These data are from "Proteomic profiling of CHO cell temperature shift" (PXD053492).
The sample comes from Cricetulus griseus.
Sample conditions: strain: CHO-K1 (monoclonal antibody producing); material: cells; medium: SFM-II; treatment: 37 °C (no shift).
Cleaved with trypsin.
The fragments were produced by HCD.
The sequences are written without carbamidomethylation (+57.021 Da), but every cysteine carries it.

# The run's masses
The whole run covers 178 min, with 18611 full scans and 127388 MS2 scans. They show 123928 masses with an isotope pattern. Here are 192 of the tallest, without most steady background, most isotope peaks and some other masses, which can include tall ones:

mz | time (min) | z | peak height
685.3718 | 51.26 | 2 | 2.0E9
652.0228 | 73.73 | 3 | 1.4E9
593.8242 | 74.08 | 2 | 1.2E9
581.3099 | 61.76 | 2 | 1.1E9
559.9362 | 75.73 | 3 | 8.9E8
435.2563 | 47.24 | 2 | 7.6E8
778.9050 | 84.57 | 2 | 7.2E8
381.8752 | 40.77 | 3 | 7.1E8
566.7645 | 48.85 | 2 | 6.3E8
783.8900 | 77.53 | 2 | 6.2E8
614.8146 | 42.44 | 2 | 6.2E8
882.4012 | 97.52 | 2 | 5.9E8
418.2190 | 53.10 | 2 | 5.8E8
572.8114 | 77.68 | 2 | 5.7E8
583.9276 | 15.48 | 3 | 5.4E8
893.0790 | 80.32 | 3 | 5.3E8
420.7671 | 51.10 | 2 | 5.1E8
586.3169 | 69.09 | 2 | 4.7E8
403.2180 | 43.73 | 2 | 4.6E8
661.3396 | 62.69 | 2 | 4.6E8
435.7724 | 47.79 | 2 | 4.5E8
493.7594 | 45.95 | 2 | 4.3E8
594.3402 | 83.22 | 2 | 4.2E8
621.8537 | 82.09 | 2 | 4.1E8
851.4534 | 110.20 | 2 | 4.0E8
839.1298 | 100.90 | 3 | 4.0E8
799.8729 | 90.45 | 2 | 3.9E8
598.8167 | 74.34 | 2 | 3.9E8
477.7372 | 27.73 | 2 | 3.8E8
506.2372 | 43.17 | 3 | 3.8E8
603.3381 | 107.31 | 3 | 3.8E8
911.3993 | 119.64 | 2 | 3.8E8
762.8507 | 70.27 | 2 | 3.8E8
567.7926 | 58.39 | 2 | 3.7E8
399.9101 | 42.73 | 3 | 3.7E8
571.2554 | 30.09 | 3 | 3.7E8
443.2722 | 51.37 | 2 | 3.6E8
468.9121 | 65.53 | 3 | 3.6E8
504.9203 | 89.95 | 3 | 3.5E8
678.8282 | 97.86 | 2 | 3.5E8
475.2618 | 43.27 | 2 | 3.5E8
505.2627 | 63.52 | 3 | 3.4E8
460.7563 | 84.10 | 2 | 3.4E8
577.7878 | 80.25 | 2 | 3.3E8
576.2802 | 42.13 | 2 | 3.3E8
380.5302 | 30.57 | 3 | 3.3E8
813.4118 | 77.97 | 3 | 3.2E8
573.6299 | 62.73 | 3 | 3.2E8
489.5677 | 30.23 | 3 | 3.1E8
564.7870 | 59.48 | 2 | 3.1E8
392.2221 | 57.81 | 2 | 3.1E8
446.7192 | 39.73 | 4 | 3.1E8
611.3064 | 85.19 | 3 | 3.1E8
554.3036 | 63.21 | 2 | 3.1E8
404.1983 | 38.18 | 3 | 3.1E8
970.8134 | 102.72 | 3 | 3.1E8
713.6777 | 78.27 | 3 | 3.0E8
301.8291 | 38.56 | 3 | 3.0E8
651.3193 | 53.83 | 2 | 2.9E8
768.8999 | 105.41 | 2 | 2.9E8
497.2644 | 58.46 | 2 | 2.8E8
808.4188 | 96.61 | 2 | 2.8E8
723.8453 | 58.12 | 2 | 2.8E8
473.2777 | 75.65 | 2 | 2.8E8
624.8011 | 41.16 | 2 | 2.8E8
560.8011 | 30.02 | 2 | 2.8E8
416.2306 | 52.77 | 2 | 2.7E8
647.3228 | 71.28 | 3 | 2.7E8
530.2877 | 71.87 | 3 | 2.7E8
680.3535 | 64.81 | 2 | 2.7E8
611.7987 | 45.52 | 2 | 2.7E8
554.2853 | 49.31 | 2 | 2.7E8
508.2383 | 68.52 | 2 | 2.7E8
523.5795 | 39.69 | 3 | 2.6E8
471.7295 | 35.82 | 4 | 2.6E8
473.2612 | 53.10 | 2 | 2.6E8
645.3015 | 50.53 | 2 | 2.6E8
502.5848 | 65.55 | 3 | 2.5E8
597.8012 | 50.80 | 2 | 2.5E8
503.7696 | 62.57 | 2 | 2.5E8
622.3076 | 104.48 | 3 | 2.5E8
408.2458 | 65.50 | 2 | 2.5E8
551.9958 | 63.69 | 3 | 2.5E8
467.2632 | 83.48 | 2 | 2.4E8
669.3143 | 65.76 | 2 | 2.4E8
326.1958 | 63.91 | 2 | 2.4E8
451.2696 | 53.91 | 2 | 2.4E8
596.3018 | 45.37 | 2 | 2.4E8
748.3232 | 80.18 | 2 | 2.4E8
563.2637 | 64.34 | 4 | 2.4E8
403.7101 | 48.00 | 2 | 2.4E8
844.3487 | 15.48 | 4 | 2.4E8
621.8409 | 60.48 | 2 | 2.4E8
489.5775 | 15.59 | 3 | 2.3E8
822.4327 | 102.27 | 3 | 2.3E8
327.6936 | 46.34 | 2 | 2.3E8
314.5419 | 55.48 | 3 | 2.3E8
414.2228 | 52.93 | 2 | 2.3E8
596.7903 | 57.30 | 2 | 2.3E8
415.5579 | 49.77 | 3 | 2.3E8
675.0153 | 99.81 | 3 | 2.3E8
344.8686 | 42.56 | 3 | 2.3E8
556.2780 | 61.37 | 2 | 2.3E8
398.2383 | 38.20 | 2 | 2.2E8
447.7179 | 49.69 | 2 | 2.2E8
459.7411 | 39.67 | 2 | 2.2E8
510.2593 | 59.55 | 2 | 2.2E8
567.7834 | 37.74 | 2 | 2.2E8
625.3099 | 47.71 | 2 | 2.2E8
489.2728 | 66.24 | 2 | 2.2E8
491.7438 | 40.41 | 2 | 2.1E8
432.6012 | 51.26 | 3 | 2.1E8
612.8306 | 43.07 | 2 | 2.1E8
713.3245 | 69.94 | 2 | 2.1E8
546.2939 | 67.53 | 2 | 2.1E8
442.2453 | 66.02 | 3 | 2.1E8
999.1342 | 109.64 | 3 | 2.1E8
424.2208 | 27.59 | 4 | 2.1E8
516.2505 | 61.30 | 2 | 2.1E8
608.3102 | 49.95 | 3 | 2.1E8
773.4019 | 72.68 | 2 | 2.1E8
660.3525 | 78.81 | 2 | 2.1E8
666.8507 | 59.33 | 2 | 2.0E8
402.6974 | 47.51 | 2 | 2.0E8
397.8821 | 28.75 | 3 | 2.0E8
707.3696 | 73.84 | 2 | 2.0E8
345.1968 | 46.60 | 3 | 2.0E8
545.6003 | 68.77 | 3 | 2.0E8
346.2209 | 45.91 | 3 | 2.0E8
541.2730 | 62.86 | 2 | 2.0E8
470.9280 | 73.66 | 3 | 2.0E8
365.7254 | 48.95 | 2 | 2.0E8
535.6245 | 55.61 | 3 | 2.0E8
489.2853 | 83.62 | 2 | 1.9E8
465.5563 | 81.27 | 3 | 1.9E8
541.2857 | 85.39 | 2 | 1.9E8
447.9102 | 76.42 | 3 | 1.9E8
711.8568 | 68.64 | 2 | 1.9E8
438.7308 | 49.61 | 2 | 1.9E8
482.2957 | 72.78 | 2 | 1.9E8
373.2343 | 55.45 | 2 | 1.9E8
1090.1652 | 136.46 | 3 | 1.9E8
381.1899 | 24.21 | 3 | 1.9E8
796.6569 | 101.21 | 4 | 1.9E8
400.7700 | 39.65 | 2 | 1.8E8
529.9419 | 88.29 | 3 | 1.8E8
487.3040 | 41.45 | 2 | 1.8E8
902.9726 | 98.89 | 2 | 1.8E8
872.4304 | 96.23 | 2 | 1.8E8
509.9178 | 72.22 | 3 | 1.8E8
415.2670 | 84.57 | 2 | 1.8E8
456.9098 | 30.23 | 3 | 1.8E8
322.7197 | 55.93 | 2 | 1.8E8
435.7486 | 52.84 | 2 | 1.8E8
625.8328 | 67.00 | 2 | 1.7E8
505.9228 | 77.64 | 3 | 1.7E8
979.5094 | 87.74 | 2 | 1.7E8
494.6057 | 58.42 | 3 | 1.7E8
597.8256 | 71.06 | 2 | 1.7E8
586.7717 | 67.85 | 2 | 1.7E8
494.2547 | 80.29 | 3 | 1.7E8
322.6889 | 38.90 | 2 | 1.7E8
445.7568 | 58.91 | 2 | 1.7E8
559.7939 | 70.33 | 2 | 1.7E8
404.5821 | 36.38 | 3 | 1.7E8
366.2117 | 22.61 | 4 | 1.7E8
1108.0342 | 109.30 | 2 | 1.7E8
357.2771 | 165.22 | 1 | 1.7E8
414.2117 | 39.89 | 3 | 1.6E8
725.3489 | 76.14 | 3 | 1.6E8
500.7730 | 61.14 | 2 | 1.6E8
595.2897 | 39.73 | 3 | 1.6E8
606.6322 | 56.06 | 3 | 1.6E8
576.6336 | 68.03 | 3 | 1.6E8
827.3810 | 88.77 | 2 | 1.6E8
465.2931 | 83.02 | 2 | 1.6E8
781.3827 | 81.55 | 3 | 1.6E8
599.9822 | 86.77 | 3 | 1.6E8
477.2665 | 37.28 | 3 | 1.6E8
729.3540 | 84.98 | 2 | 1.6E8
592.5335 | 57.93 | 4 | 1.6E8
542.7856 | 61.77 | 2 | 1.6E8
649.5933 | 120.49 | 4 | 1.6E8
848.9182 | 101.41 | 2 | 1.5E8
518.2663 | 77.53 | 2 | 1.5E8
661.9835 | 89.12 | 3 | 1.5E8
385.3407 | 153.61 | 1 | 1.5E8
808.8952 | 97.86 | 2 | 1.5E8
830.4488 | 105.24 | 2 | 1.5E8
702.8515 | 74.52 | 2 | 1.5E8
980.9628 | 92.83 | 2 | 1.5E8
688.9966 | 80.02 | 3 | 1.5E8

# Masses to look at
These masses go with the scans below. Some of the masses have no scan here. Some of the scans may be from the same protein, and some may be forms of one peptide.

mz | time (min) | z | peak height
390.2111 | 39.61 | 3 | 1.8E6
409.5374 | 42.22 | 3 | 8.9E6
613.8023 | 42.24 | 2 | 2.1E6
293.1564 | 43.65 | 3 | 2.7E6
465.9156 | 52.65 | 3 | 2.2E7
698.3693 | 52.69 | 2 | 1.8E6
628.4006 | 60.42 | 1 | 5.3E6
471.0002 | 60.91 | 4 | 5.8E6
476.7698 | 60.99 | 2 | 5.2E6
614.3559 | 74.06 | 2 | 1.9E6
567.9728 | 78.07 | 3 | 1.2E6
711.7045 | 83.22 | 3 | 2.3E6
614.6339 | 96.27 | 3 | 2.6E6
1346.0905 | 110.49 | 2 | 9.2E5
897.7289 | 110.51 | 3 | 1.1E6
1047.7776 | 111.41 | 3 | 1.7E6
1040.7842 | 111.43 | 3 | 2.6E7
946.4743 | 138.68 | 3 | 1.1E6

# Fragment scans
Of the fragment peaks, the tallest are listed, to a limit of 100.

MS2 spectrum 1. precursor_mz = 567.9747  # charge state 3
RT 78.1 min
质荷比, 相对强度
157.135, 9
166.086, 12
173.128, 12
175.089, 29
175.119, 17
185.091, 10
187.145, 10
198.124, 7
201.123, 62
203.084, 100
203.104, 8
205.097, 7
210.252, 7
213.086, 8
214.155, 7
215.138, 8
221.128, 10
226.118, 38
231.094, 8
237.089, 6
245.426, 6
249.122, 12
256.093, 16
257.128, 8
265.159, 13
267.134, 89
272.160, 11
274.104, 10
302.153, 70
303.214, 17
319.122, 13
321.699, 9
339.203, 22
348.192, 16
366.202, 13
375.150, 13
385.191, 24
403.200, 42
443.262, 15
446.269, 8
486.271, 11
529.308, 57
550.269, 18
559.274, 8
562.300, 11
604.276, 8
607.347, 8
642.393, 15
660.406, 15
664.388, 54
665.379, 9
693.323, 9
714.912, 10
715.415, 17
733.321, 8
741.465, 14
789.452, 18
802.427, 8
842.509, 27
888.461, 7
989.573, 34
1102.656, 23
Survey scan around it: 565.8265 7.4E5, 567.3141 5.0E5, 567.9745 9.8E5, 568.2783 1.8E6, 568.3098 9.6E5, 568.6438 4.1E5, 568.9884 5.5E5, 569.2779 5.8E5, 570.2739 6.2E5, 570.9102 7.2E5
Proposed peptide: GSETPQLFTVLPEKR 99%
Source protein: Splicing factor 3B subunit 2 isoform X1 (Sf3b2, A0A8C2MC79)
Peak labels:
  175.119 y1
  256.093 b3-H2O
  265.159 y4++
  274.104 b3
  303.214 y2
  321.699 y5++
  339.203 PQL internal
  348.192 FTV internal
  375.150 b4
  486.271 PQLF internal
  529.308 y4
  562.300 parent-NH3+++
  607.347 y10-NH3++
  642.393 y5
  664.388 y11++
  714.912 y12++
  715.415 y12++ isotope
  741.465 y6
  842.509 y7
  989.573 y8
  1102.656 y9

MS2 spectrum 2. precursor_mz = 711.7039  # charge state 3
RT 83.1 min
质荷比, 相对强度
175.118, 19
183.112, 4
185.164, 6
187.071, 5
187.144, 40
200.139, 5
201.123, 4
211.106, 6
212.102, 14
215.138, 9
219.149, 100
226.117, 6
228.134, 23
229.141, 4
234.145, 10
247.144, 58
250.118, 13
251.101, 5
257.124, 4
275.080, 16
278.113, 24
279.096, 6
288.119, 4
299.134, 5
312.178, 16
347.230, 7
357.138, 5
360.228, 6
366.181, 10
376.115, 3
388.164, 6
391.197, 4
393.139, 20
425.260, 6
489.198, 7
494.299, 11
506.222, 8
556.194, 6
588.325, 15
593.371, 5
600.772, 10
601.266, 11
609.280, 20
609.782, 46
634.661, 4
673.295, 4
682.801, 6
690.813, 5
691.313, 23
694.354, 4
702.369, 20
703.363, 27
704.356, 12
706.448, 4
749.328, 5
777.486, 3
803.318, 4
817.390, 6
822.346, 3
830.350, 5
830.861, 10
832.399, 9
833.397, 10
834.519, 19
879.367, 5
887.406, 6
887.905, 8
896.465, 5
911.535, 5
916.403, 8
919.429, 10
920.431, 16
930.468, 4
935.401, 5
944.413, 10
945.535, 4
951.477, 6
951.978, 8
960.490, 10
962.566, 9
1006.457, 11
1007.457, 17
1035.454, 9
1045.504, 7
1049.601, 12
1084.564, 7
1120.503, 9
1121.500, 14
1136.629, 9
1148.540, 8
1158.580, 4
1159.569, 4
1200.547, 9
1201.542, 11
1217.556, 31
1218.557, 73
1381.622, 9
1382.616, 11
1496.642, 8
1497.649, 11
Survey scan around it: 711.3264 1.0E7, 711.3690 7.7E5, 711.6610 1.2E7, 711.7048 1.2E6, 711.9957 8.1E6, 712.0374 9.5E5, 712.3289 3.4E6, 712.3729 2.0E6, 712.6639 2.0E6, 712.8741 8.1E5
Proposed peptide: TLQQQTFKIDIDPEETVK 65%
Source protein: UV excision repair protein RAD23 (Rad23b, A0A8C2LWD6), if the peptide is right
Peak labels:
  187.144 a2
  215.138 b2
  347.230 y3
  702.369 y6
  817.390 y7
  930.468 y8
  951.477 y16-NH3++
  951.978 y16-NH3++ isotope
  1045.504 y9
  1158.580 y10

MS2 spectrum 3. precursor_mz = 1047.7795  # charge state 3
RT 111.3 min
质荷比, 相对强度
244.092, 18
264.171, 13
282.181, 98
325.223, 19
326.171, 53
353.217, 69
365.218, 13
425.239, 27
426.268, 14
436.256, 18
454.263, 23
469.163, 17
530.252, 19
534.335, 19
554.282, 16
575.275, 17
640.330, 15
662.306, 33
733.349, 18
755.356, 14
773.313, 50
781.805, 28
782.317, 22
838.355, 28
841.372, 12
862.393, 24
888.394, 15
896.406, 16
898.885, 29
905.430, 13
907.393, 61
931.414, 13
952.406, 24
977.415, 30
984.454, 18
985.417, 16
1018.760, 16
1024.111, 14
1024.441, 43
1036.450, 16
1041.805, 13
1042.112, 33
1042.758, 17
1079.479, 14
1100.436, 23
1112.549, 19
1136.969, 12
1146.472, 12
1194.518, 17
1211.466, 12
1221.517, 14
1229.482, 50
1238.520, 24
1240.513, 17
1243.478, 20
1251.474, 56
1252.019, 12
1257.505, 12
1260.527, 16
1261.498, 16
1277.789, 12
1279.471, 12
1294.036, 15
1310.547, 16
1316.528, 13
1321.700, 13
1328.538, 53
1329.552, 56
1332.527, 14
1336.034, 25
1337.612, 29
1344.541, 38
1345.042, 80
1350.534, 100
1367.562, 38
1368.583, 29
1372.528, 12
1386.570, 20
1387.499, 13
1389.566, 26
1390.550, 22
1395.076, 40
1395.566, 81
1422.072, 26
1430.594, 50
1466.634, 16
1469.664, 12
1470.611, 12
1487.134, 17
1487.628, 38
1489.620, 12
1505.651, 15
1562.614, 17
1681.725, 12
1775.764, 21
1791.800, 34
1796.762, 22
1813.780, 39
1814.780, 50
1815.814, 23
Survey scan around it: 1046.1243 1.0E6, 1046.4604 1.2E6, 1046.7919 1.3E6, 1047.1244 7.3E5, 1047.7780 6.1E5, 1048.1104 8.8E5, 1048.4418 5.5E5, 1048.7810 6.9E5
Proposed peptide: APLATGEDDDDEVPDLVENFDEASKNEAN plus a sodium ion in place of a proton (+21.982 Da), site not determined 90%
Source protein: Transcription factor BTF3 (A0A8C2LNH2)
Peak labels:
  244.092 EN internal
  264.171 b3-H2O
  282.181 b3
  325.223 a4
  326.171 EVP internal
  353.217 b4
  426.268 a5
  436.256 b5-H2O
  454.263 b5
  575.275 y5
  640.330 b7
  662.306 y6
  733.349 y7
  755.356 b8
  862.393 y8
  898.885 y16-NH3++
  907.393 y16++
  977.415 y9
  985.417 b10
  1042.112 parent-NH3+++
  1100.436 b11
  1211.466 b12-H2O
  1221.517 y11-NH3
  1229.482 b12
  1238.520 y11
  1310.547 b13-H2O
  1328.538 b13
  1329.552 b13 isotope
  1336.034 y24-NH3++
  1344.541 y24++
  1345.042 y24++ isotope
  1350.534 y12-NH3
  1367.562 y12
  1386.570 y25-NH3++
  1395.076 y25++
  1395.566 y25++ isotope
  1422.072 y26-NH3++
  1430.594 y26++
  1466.634 y13
  1487.134 y27++
  1487.628 y27++ isotope
  1562.614 b15
  1796.762 y16-NH3
  1813.780 y16
  1814.780 y16 isotope

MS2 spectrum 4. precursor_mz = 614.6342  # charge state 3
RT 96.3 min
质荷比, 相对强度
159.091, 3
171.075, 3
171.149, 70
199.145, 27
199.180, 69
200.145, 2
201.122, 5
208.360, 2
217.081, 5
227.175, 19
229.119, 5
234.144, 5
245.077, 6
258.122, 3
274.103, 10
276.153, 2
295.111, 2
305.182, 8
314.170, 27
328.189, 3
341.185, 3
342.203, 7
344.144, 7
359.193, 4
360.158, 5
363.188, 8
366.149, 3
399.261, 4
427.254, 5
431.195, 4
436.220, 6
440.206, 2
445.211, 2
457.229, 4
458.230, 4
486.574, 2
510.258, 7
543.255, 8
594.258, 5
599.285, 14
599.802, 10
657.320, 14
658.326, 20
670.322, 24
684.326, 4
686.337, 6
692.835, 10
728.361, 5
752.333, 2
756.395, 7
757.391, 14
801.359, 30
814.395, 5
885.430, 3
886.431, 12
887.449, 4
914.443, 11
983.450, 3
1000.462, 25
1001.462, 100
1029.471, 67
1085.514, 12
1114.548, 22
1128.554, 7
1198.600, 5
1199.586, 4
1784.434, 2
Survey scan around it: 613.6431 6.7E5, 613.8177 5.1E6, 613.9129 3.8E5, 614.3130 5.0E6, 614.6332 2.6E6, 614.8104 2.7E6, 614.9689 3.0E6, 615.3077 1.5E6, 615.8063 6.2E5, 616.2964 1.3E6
Proposed peptide: TDGLAWLGDVQTHSWR 90%
Source protein: Serine/threonine-protein kinase DCLK2 (I79_011199, G3HKH3)
Peak labels:
  159.091 immonium W
  217.081 b2
  274.103 b3
  440.206 b5-H2O
  457.229 y7++
  458.230 b5
  543.255 y9++
  599.802 y10++
  684.326 y11-NH3++
  686.337 y5
  692.835 y11++
  728.361 y12++
  757.391 b7
  814.395 b8
  1085.514 y9
  1198.600 y10
Probable co-eluting peptide: LLDEVFFSEK, charge 2, m/z 613.82; its peaks: b2 227.175, y2 276.153, b3 342.203, y3 363.188, y4 510.258, y5 657.320, y6 756.395, y7 885.430, y8 1000.462

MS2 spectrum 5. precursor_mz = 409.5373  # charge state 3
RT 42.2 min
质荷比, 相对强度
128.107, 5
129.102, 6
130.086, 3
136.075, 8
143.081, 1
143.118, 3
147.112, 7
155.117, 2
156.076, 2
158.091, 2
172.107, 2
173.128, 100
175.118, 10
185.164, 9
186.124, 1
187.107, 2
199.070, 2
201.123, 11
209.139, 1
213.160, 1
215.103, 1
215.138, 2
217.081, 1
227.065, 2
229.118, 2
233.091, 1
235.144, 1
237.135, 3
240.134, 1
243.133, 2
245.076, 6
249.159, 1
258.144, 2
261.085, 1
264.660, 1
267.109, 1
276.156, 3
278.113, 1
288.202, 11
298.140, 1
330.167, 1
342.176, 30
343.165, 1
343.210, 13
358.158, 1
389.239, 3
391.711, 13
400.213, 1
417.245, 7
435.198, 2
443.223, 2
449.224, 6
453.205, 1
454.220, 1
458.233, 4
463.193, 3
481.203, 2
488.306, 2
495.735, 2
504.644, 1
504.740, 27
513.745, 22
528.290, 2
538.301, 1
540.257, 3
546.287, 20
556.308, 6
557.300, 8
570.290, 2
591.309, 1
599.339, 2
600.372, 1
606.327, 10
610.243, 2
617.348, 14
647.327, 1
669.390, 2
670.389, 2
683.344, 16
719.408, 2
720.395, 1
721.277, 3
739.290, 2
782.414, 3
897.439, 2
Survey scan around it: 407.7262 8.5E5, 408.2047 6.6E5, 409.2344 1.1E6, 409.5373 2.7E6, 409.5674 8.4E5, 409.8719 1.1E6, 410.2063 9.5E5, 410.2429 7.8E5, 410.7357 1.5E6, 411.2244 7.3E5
Proposed peptide: SIEDVHEEIR 99%
Source protein: Thymidylate kinase (Dtymk, A0A8C2QBX0)
Peak labels:
  158.091 y1-NH3
  173.128 a2
  175.118 y1
  187.107 DV-CO internal
  201.123 b2
  209.139 VH-CO internal
  215.103 DV internal
  215.138 IE-CO internal
  217.081 ED-CO internal
  227.065 ED-H2O internal
  237.135 VH internal
  243.133 IE internal
  245.076 ED internal
  267.109 HE internal
  288.202 y2
  330.167 b3
  342.176 y5++
  358.158 IED internal
  391.711 y6++
  417.245 y3
  449.224 y7++
  481.203 EDVH internal
  504.740 y8-H2O++
  513.745 y8++
  546.287 y4
  570.290 y9++
  683.344 y5
  782.414 y6
  897.439 y7

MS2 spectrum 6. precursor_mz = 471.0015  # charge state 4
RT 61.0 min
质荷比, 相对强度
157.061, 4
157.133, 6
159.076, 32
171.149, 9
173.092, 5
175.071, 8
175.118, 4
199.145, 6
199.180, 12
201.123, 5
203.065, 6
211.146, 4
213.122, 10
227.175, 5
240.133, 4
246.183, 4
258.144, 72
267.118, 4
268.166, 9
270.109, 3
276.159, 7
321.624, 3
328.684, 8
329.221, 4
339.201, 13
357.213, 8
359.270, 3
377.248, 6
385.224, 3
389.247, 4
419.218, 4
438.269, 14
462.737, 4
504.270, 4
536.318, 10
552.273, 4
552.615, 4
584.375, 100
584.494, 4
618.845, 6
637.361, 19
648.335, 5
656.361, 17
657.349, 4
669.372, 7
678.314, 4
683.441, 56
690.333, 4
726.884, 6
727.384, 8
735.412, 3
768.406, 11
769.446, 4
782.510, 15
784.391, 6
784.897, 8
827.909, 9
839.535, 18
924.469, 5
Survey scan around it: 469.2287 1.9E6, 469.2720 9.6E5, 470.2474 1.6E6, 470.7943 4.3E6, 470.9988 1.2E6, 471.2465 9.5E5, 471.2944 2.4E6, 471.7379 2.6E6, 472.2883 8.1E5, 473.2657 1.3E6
Proposed peptide: ILSDDTALKEYKIDEK 99%
Source protein: UV excision repair protein RAD23 (Rad23b, A0A8C2LWD6)
Peak labels:
  199.180 a2
  227.175 b2
  258.144 y2-H2O
  276.159 y2
  357.213 KID internal
  462.737 y7++
  504.270 y4
  552.273 y14+++
  618.845 y10++
  669.372 y11++
  726.884 y12++
  727.384 y12++ isotope
  784.391 y13++
  784.897 y13++ isotope
  827.909 y14++
  924.469 y7

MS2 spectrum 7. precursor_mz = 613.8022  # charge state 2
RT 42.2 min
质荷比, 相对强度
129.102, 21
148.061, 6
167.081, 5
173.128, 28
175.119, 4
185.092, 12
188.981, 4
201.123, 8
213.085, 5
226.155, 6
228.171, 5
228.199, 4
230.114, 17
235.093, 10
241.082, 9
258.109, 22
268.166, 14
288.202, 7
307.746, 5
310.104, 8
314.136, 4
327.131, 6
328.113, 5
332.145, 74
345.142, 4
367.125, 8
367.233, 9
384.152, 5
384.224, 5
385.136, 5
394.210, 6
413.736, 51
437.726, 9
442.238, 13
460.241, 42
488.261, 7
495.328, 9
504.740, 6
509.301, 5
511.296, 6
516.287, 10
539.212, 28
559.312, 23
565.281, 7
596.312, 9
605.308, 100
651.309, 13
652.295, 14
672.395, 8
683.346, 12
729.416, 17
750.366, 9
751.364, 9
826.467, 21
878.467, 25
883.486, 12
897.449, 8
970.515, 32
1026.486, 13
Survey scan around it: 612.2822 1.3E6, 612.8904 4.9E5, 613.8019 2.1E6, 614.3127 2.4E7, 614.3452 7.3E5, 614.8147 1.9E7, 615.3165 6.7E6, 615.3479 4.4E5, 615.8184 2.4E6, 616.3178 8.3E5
The same neutral mass as scan 5, in a different charge state and at about the same time. The peaks in common include scan 5's b2, y1, y2, y5 and y7.
Proposed peptide: SIEDVHEEIR 90%
Source protein: Thymidylate kinase (Dtymk, A0A8C2QBX0)
Peak labels:
  173.128 a2
  175.119 y1
  201.123 b2
  288.202 y2
  504.740 y8-H2O++
  683.346 y5
  897.449 y7
  1026.486 y8

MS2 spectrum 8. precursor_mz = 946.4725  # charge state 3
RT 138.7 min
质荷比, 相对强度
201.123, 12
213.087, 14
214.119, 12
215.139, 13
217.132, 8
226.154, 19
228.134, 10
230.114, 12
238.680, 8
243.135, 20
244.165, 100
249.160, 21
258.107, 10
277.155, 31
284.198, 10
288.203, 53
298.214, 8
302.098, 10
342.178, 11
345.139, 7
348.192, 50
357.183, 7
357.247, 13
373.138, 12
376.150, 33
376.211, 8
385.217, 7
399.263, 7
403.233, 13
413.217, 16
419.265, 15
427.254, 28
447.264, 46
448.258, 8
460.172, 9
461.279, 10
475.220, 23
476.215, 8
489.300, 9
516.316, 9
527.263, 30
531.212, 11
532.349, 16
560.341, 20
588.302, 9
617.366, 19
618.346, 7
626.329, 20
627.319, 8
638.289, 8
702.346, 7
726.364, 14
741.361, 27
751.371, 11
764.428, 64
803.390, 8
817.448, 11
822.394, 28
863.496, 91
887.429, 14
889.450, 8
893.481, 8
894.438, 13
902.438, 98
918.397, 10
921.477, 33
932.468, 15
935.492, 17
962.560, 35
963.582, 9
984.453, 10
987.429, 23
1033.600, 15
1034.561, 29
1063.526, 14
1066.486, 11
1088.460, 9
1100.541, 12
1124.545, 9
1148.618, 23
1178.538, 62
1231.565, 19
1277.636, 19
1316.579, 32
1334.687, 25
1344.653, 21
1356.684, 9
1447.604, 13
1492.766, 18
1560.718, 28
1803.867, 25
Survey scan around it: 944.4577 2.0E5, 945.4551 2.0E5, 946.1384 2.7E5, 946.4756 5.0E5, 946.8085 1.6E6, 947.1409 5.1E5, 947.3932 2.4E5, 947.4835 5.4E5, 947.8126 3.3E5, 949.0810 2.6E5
Proposed peptide: YLAVIPDYVPPFANVDMDTLDMIPK 99%
Source protein: Fanconi anemia group D2 protein isoform X1 (Fancd2, A0A9J7GFM5)
Peak labels:
  226.154 y2-H2O
  244.165 y2
  249.160 a2
  277.155 b2
  284.198 LAV internal
  348.192 b3
  357.247 y3
  376.150 PDY internal
  413.217 PPFA internal
  419.265 a4
  447.264 b4
  475.220 PDYV internal
  527.263 PPFAN internal
  532.349 a5
  560.341 b5
  626.329 PPFANV internal
  817.448 y7
  902.438 y16++
  932.468 y8
  935.492 b8
  1034.561 b9
  1063.526 y9
  1178.538 y10
  1277.636 y11
  1803.867 y16
Probable co-eluting peptide: LALEPDSPCTFLSAGEDAVVFTIDLR, charge 3, m/z 946.14; its peaks: y2 288.203, b3 298.214, y3 403.233, b4 427.254, y4 516.316, y5 617.366, b7 726.364, y6 764.428, y7 863.496, y9 1033.600, b11 1231.565, b12 1344.653, y14 1492.766

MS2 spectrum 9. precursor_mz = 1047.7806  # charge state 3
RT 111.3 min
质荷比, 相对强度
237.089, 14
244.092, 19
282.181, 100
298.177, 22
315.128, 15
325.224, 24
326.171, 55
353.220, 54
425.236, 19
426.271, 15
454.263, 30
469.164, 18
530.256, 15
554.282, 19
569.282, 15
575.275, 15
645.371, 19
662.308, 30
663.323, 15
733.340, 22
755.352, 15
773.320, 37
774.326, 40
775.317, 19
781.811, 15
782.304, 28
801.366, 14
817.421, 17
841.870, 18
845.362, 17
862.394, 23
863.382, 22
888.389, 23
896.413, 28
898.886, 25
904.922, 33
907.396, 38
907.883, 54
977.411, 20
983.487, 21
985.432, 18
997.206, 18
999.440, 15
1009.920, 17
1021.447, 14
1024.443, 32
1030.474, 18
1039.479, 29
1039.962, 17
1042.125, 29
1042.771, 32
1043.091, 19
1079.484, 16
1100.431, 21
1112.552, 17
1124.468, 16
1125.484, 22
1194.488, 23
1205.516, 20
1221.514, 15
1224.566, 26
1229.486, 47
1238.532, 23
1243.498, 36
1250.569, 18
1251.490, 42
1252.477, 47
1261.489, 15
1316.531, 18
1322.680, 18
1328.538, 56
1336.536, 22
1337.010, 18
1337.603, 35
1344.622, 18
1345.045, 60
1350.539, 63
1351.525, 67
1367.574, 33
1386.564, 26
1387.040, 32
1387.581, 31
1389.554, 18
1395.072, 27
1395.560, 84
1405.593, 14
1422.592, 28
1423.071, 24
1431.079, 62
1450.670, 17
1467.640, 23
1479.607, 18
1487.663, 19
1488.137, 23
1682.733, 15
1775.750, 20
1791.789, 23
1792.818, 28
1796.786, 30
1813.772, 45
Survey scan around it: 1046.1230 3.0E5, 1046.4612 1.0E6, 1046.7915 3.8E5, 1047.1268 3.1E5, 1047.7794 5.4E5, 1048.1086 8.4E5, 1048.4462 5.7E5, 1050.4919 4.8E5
The same precursor as scan 3 and at about the same time. A modification may sit on another residue here, which would move the fragments between the two sites. Recurring here: scan 3's y6, y7, y8, y9, y11, y16, y16++ and y25++.
Proposed peptide: APLATGEDDDDEVPDLVENFDEASKNEAN with a sodium ion in place of a proton (+21.982 Da) (unlocalised) 90%
Source protein: Transcription factor BTF3 (A0A8C2LNH2)
Peak labels:
  282.181 b3
  315.128 y3-H2O
  325.224 a4
  326.171 EVP internal
  353.220 b4
  425.236 VPDL internal
  426.271 a5
  454.263 b5
  575.275 y5
  662.308 y6
  733.340 y7
  755.352 b8
  801.366 y14++
  845.362 y8-NH3
  862.394 y8
  898.886 y16-NH3++
  907.396 y16++
  977.411 y9
  1021.447 y18++
  1042.125 parent-NH3+++
  1100.431 b11
  1124.468 y10
  1221.514 y11-NH3
  1229.486 b12
  1238.532 y11
  1251.490 y22++
  1328.538 b13
  1386.564 y25-NH3++
  1389.554 y12
  1395.072 y25++
  1796.786 y16-NH3
  1813.772 y16

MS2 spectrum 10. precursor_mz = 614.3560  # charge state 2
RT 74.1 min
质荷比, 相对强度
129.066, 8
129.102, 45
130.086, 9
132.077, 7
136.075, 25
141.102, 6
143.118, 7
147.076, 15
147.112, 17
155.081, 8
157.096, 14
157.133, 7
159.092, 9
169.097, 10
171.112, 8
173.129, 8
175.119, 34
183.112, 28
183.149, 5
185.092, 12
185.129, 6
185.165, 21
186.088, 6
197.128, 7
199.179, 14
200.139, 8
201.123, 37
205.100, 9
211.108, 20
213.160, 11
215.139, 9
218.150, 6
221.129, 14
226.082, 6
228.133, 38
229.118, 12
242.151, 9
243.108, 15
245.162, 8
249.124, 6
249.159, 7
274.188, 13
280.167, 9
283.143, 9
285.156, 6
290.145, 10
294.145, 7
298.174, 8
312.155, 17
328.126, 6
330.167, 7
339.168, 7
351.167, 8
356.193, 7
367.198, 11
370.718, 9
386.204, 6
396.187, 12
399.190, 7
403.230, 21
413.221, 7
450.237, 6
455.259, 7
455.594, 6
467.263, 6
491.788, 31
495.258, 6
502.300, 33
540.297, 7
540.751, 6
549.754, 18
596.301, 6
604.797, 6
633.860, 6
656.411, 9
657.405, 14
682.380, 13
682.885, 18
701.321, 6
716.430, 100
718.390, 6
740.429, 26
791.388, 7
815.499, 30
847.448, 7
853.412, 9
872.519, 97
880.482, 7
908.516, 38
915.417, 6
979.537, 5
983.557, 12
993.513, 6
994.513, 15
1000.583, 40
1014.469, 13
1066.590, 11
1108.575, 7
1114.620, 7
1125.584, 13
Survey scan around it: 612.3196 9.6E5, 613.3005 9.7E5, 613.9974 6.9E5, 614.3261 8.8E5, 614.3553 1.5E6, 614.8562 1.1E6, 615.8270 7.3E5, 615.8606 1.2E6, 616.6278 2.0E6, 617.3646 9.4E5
Proposed peptide: LNQGVTLVLDR 99%
Source protein: Thymidylate kinase (Dtymk, A0A8C2QBX0)
Peak labels:
  175.119 y1
  200.139 a2
  211.108 b2-NH3
  228.133 b2
  285.156 QGV internal
  290.145 y2
  339.168 b3-NH3
  356.193 b3
  386.204 y3-NH3
  396.187 b4-NH3
  403.230 y3
  491.788 y9-H2O++
  495.258 b5-NH3
  502.300 y4
  596.301 b6-NH3
  716.430 y6
  815.499 y7
  872.519 y8
  983.557 y9-NH3
  1000.583 y9
  1114.620 y10

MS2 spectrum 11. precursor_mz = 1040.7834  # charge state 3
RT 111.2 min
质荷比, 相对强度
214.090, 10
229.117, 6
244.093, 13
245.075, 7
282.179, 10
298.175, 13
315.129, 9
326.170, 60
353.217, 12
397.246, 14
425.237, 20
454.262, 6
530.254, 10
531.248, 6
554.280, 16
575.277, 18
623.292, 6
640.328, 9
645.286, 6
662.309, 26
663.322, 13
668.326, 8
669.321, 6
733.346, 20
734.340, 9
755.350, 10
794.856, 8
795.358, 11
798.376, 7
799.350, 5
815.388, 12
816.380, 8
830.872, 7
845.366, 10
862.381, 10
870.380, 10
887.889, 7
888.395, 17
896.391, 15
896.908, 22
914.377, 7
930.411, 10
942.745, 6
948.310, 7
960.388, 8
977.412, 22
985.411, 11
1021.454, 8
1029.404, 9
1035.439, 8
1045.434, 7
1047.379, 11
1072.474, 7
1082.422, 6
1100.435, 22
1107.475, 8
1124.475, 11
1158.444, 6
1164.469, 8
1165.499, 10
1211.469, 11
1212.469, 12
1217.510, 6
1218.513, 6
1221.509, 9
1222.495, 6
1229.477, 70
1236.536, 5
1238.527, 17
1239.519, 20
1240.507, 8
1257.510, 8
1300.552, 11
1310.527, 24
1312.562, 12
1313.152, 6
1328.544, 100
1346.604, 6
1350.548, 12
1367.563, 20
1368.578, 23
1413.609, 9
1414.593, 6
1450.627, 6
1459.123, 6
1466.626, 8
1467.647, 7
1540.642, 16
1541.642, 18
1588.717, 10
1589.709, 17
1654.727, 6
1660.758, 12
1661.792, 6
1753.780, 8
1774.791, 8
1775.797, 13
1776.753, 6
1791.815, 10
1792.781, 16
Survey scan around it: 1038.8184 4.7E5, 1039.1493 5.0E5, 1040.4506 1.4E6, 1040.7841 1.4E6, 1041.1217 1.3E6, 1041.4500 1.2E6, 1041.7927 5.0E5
Proposed peptide: APLATGEDDDDEVPDLVENFDEASKNEAN with an M+1 precursor 85%
Source protein: Transcription factor BTF3 (A0A8C2LNH2)
Peak labels:
  229.117 EV internal
  244.093 EN internal
  245.075 ED internal
  282.179 b3
  315.129 y3-H2O
  326.170 EVP internal
  353.217 b4
  425.237 VPDL internal
  454.262 b5
  554.280 PDLVE internal
  575.277 y5
  640.328 b7
  645.286 y6-NH3
  662.309 y6
  668.326 PDLVEN internal
  733.346 y7
  755.350 b8
  845.366 y8-NH3
  862.381 y8
  870.380 b9
  887.889 y16-NH3++
  888.395 y16-NH3++ isotope
  896.391 y16++
  960.388 y9-NH3
  977.412 y9
  985.411 b10
  1082.422 b11-H2O
  1100.435 b11
  1124.475 y10
  1211.469 b12-H2O
  1212.469 b12-H2O isotope
  1221.509 y11-NH3
  1229.477 b12
  1238.527 y11
  1240.507 y22++
  1300.552 a13
  1310.527 b13-H2O
  1328.544 b13
  1350.548 y12-NH3
  1367.563 y12
  1368.578 y12 isotope
  1466.626 y13
  1540.642 b15
  1541.642 b15 isotope
  1774.791 y16-NH3
  1775.797 y16-NH3 isotope
  1791.815 y16

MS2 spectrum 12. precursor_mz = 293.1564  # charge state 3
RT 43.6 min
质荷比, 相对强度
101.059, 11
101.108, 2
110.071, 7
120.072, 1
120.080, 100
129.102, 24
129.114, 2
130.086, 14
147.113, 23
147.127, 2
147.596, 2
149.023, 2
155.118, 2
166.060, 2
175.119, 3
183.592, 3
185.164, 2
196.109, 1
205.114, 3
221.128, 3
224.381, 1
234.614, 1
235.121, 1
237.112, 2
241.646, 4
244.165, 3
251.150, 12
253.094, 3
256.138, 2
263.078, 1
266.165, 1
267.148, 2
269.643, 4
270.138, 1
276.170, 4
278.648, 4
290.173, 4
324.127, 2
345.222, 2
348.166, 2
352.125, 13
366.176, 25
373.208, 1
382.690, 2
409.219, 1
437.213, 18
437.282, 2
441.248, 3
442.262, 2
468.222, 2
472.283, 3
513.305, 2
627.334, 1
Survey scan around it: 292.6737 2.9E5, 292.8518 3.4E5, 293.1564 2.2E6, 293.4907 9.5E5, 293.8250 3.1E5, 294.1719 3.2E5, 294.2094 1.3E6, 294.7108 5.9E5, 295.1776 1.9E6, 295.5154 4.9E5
Proposed peptide: LHDAFFK 99%
Source protein: Splicing factor 3B subunit 2 isoform X1 (Sf3b2, A0A8C2MC79)
Peak labels:
  101.108 immonium K
  110.071 immonium H
  120.080 immonium F
  129.102 y1-H2O
  130.086 y1-NH3
  147.113 y1
  147.596 y2++
  183.592 b3++
  221.128 y3++
  251.150 b2
  253.094 HD internal
  276.170 y2-H2O
  324.127 HDA internal
  348.166 b3-H2O
  366.176 b3
  382.690 y6++
  409.219 a4
  437.213 b4
  441.248 y3

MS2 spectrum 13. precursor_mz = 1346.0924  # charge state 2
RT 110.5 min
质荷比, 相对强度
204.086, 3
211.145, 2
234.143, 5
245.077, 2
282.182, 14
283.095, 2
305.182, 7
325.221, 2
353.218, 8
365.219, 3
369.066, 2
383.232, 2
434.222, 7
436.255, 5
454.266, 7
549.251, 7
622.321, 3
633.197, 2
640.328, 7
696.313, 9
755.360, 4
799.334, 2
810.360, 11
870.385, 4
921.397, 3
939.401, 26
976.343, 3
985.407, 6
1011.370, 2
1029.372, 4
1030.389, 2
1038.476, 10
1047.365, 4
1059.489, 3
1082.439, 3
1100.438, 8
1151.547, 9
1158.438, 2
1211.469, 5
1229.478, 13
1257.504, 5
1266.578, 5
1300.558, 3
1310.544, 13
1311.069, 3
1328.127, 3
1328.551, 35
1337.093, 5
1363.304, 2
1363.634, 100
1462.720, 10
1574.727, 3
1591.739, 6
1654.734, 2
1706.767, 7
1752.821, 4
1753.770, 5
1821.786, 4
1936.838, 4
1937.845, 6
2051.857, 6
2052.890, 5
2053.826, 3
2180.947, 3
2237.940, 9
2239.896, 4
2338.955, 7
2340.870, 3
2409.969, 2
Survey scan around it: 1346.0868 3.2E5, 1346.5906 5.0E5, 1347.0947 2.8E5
Relative to scan 3, the neutral mass is about 450.15 Da lighter. The peaks in common include that scan's b4, b5, b7, b8, b10, b11, b12 and b13. Shifted by that mass: scan 3's y16 to 1363.634 (y12 here).
Proposed peptide: APLATGEDDDDEVPDLVENFDEASK 99%
Source protein: Transcription factor BTF3 (A0A8C2LNH2)
Peak labels:
  211.145 PL internal
  234.143 y2
  245.077 ED internal
  282.182 b3
  305.182 y3
  325.221 a4
  353.218 b4
  434.222 y4
  436.255 b5-H2O
  454.266 b5
  549.251 y5
  622.321 b7-H2O
  640.328 b7
  696.313 y6
  755.360 b8
  810.360 y7
  870.385 b9
  921.397 y8-H2O
  939.401 y8
  985.407 b10
  1038.476 y9
  1082.439 b11-H2O
  1100.438 b11
  1151.547 y10
  1211.469 b12-H2O
  1229.478 b12
  1266.578 y11
  1300.558 a13
  1310.544 b13-H2O
  1328.551 b13
  1337.093 parent-H2O++
  1363.634 y12
  1462.720 y13
  1574.727 y14-NH3
  1591.739 y14
  1706.767 y15
  1821.786 y16
  1936.838 y17
  1937.845 y17 isotope
  2051.857 y18
  2237.940 y20
  2338.955 y21
  2409.969 y22

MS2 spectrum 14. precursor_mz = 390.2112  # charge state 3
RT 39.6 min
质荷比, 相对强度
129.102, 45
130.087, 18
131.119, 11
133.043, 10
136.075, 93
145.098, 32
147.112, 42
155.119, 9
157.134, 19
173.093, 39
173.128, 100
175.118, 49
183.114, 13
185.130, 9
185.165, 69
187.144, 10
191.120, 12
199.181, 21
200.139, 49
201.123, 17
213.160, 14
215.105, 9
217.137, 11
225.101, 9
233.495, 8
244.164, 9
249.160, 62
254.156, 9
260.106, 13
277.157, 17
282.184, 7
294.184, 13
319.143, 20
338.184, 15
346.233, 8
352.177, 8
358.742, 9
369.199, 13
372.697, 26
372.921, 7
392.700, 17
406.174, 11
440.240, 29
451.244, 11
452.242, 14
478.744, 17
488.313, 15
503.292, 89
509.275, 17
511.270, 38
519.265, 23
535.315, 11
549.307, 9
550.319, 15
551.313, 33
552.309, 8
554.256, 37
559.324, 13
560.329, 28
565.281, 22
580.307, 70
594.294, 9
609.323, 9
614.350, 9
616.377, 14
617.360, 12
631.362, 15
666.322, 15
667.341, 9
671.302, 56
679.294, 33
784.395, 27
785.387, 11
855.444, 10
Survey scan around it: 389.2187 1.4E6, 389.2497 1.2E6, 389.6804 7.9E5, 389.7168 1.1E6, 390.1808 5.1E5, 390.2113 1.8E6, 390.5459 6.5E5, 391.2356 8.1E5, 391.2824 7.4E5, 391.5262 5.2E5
Proposed peptide: LVTALCAAGHR 99%
Source protein: Thymidylate kinase (Dtymk, A0A8C2QBX0)
Peak labels:
  133.043 immonium C(cam)
  175.118 y1
  185.165 a2
  213.160 b2
  352.177 y3-NH3
  369.199 y3
  392.700 y7++
  440.240 y4
  478.744 y9++
  511.270 y5
  519.265 y10-H2O++
  671.302 y6
  784.395 y7

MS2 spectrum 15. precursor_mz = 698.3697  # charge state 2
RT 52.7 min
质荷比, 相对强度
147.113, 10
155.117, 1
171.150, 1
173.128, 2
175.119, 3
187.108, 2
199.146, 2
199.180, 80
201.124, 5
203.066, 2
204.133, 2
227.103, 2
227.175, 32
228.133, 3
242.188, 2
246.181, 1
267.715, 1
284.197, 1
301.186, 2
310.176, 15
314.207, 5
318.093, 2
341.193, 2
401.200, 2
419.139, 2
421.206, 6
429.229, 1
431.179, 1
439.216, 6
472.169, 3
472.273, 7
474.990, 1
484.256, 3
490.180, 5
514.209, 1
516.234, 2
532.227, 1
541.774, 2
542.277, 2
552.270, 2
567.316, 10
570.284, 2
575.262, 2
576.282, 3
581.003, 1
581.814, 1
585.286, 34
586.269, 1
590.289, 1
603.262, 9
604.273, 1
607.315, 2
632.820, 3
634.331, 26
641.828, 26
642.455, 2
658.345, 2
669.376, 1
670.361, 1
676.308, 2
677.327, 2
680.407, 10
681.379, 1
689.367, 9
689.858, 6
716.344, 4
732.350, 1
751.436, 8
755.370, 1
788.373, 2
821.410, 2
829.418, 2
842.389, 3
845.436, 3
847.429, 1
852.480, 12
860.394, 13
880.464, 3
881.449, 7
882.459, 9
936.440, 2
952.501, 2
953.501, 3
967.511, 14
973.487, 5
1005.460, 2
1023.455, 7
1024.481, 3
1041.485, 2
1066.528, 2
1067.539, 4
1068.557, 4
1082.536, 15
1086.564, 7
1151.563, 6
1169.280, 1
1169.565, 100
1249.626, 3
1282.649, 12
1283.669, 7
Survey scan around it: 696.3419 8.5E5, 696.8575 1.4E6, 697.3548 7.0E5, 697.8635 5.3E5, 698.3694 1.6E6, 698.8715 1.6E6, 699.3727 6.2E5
Compared with scan 6, the neutral mass is about 485.25 Da lighter. Shared peaks include scan 6's b2. Moved by the same mass, divided by the ion's charge: that scan's y7 to 439.216 (y3 here), y12++ to 484.256 (y8++ here), y13++ to 541.774 (y9++ here), y14++ to 585.286 (y10++ here).
Proposed peptide: ILSDDTALKEYK 99%
Source protein: UV excision repair protein RAD23 (Rad23b, A0A8C2LWD6)
Peak labels:
  147.113 y1
  173.128 LS-CO internal
  199.180 a2
  201.124 LS internal
  203.066 SD internal
  227.175 b2
  242.188 LK internal
  310.176 y2
  314.207 b3
  318.093 SDD internal
  401.200 DTAL internal
  419.139 SDDT internal
  421.206 y3-H2O
  429.229 b4
  431.179 LSDD internal
  439.216 y3
  484.256 y8++
  541.774 y9++
  542.277 y9++ isotope
  567.316 y4
  576.282 y10-H2O++
  585.286 y10++
  632.820 y11-H2O++
  641.828 y11++
  689.367 parent-H2O++
  689.858 parent-NH3++
  716.344 b7
  751.436 y6
  852.480 y7
  967.511 y8
  1068.557 b10-H2O
  1082.536 y9
  1086.564 b10
  1151.563 y10-H2O
  1169.565 y10
  1249.626 b11
  1282.649 y11

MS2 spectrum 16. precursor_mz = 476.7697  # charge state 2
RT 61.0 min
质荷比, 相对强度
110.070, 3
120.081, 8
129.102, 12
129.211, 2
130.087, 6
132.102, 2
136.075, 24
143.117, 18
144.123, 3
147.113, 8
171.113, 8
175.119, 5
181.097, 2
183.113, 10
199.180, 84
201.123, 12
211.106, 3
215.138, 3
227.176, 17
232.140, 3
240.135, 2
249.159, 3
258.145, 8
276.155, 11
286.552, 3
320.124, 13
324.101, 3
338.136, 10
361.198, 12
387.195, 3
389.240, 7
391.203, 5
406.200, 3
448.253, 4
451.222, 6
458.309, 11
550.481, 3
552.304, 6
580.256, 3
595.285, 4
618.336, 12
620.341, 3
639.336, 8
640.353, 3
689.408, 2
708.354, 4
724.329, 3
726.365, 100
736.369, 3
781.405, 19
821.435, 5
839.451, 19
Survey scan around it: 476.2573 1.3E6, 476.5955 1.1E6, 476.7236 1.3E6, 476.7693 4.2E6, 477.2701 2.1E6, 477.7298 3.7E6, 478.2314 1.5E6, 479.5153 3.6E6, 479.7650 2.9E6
Proposed peptide: LLSSYLEK 99%
Source protein: Thymidylate kinase (Dtymk, A0A8C2QBX0)
Peak labels:
  129.102 y1-H2O
  130.087 y1-NH3
  136.075 immonium Y
  147.113 y1
  183.113 LS-H2O internal
  199.180 a2
  201.123 LS internal
  227.176 b2
  258.145 y2-H2O
  276.155 y2
  320.124 SSY-H2O internal
  338.136 SSY internal
  389.240 y3
  406.200 YLE internal
  451.222 LSSY internal
  552.304 y4
  639.336 y5
  708.354 y6-H2O
  726.365 y6
  821.435 y7-H2O
  839.451 y7

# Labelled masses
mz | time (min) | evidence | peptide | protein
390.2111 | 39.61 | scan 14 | LVTALCAAGHR | Dtymk
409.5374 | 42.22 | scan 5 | SIEDVHEEIR | Dtymk
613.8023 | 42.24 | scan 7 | SIEDVHEEIR | Dtymk
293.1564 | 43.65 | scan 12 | LHDAFFK | Sf3b2
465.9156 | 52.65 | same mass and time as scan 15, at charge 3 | ILSDDTALKEYK | Rad23b
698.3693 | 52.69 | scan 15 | ILSDDTALKEYK | Rad23b
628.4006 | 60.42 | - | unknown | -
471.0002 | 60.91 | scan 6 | ILSDDTALKEYKIDEK | Rad23b
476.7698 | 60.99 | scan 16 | LLSSYLEK | Dtymk
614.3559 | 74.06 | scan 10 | LNQGVTLVLDR | Dtymk
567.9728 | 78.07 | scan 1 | GSETPQLFTVLPEKR | Sf3b2
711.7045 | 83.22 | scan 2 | TLQQQTFKIDIDPEETVK (uncertain) | Rad23b, if the peptide is right
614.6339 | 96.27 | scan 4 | TDGLAWLGDVQTHSWR | Serine/threonine-protein kinase DCLK2 (G3HKH3)
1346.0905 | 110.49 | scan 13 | APLATGEDDDDEVPDLVENFDEASK | Transcription factor BTF3 (A0A8C2LNH2)
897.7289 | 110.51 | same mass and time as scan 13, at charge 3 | APLATGEDDDDEVPDLVENFDEASK | Transcription factor BTF3 (A0A8C2LNH2)
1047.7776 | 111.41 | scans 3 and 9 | APLATGEDDDDEVPDLVENFDEASKNEAN + a sodium ion in place of a proton (+21.982 Da) (site open) | Transcription factor BTF3 (A0A8C2LNH2)
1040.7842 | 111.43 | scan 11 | APLATGEDDDDEVPDLVENFDEASKNEAN with an M+1 precursor | Transcription factor BTF3 (A0A8C2LNH2)
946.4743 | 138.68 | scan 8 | YLAVIPDYVPPFANVDMDTLDMIPK | Fancd2

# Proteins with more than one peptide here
- Scans 1 and 12: 2 peptides of Splicing factor 3B subunit 2 isoform X1 (Sf3b2, A0A8C2MC79). These scans cover residues 554-560 and 760-774 of its 878 residues.
- Scans 3, 9, 11 and 13: 2 peptides of Transcription factor BTF3 (A0A8C2LNH2). These scans cover residues 178-206 of its 206 residues.
- Scans 5, 7, 10, 14 and 16: 4 peptides of Thymidylate kinase (Dtymk, A0A8C2QBX0). These scans cover residues 26-36, 52-59, 87-97 and 183-192 of its 212 residues.
- Scans 6 and 15: 2 peptides of UV excision repair protein RAD23 (Rad23b, A0A8C2LWD6). These scans cover residues 52-67 of its 418 residues. Scan 2 may belong here too.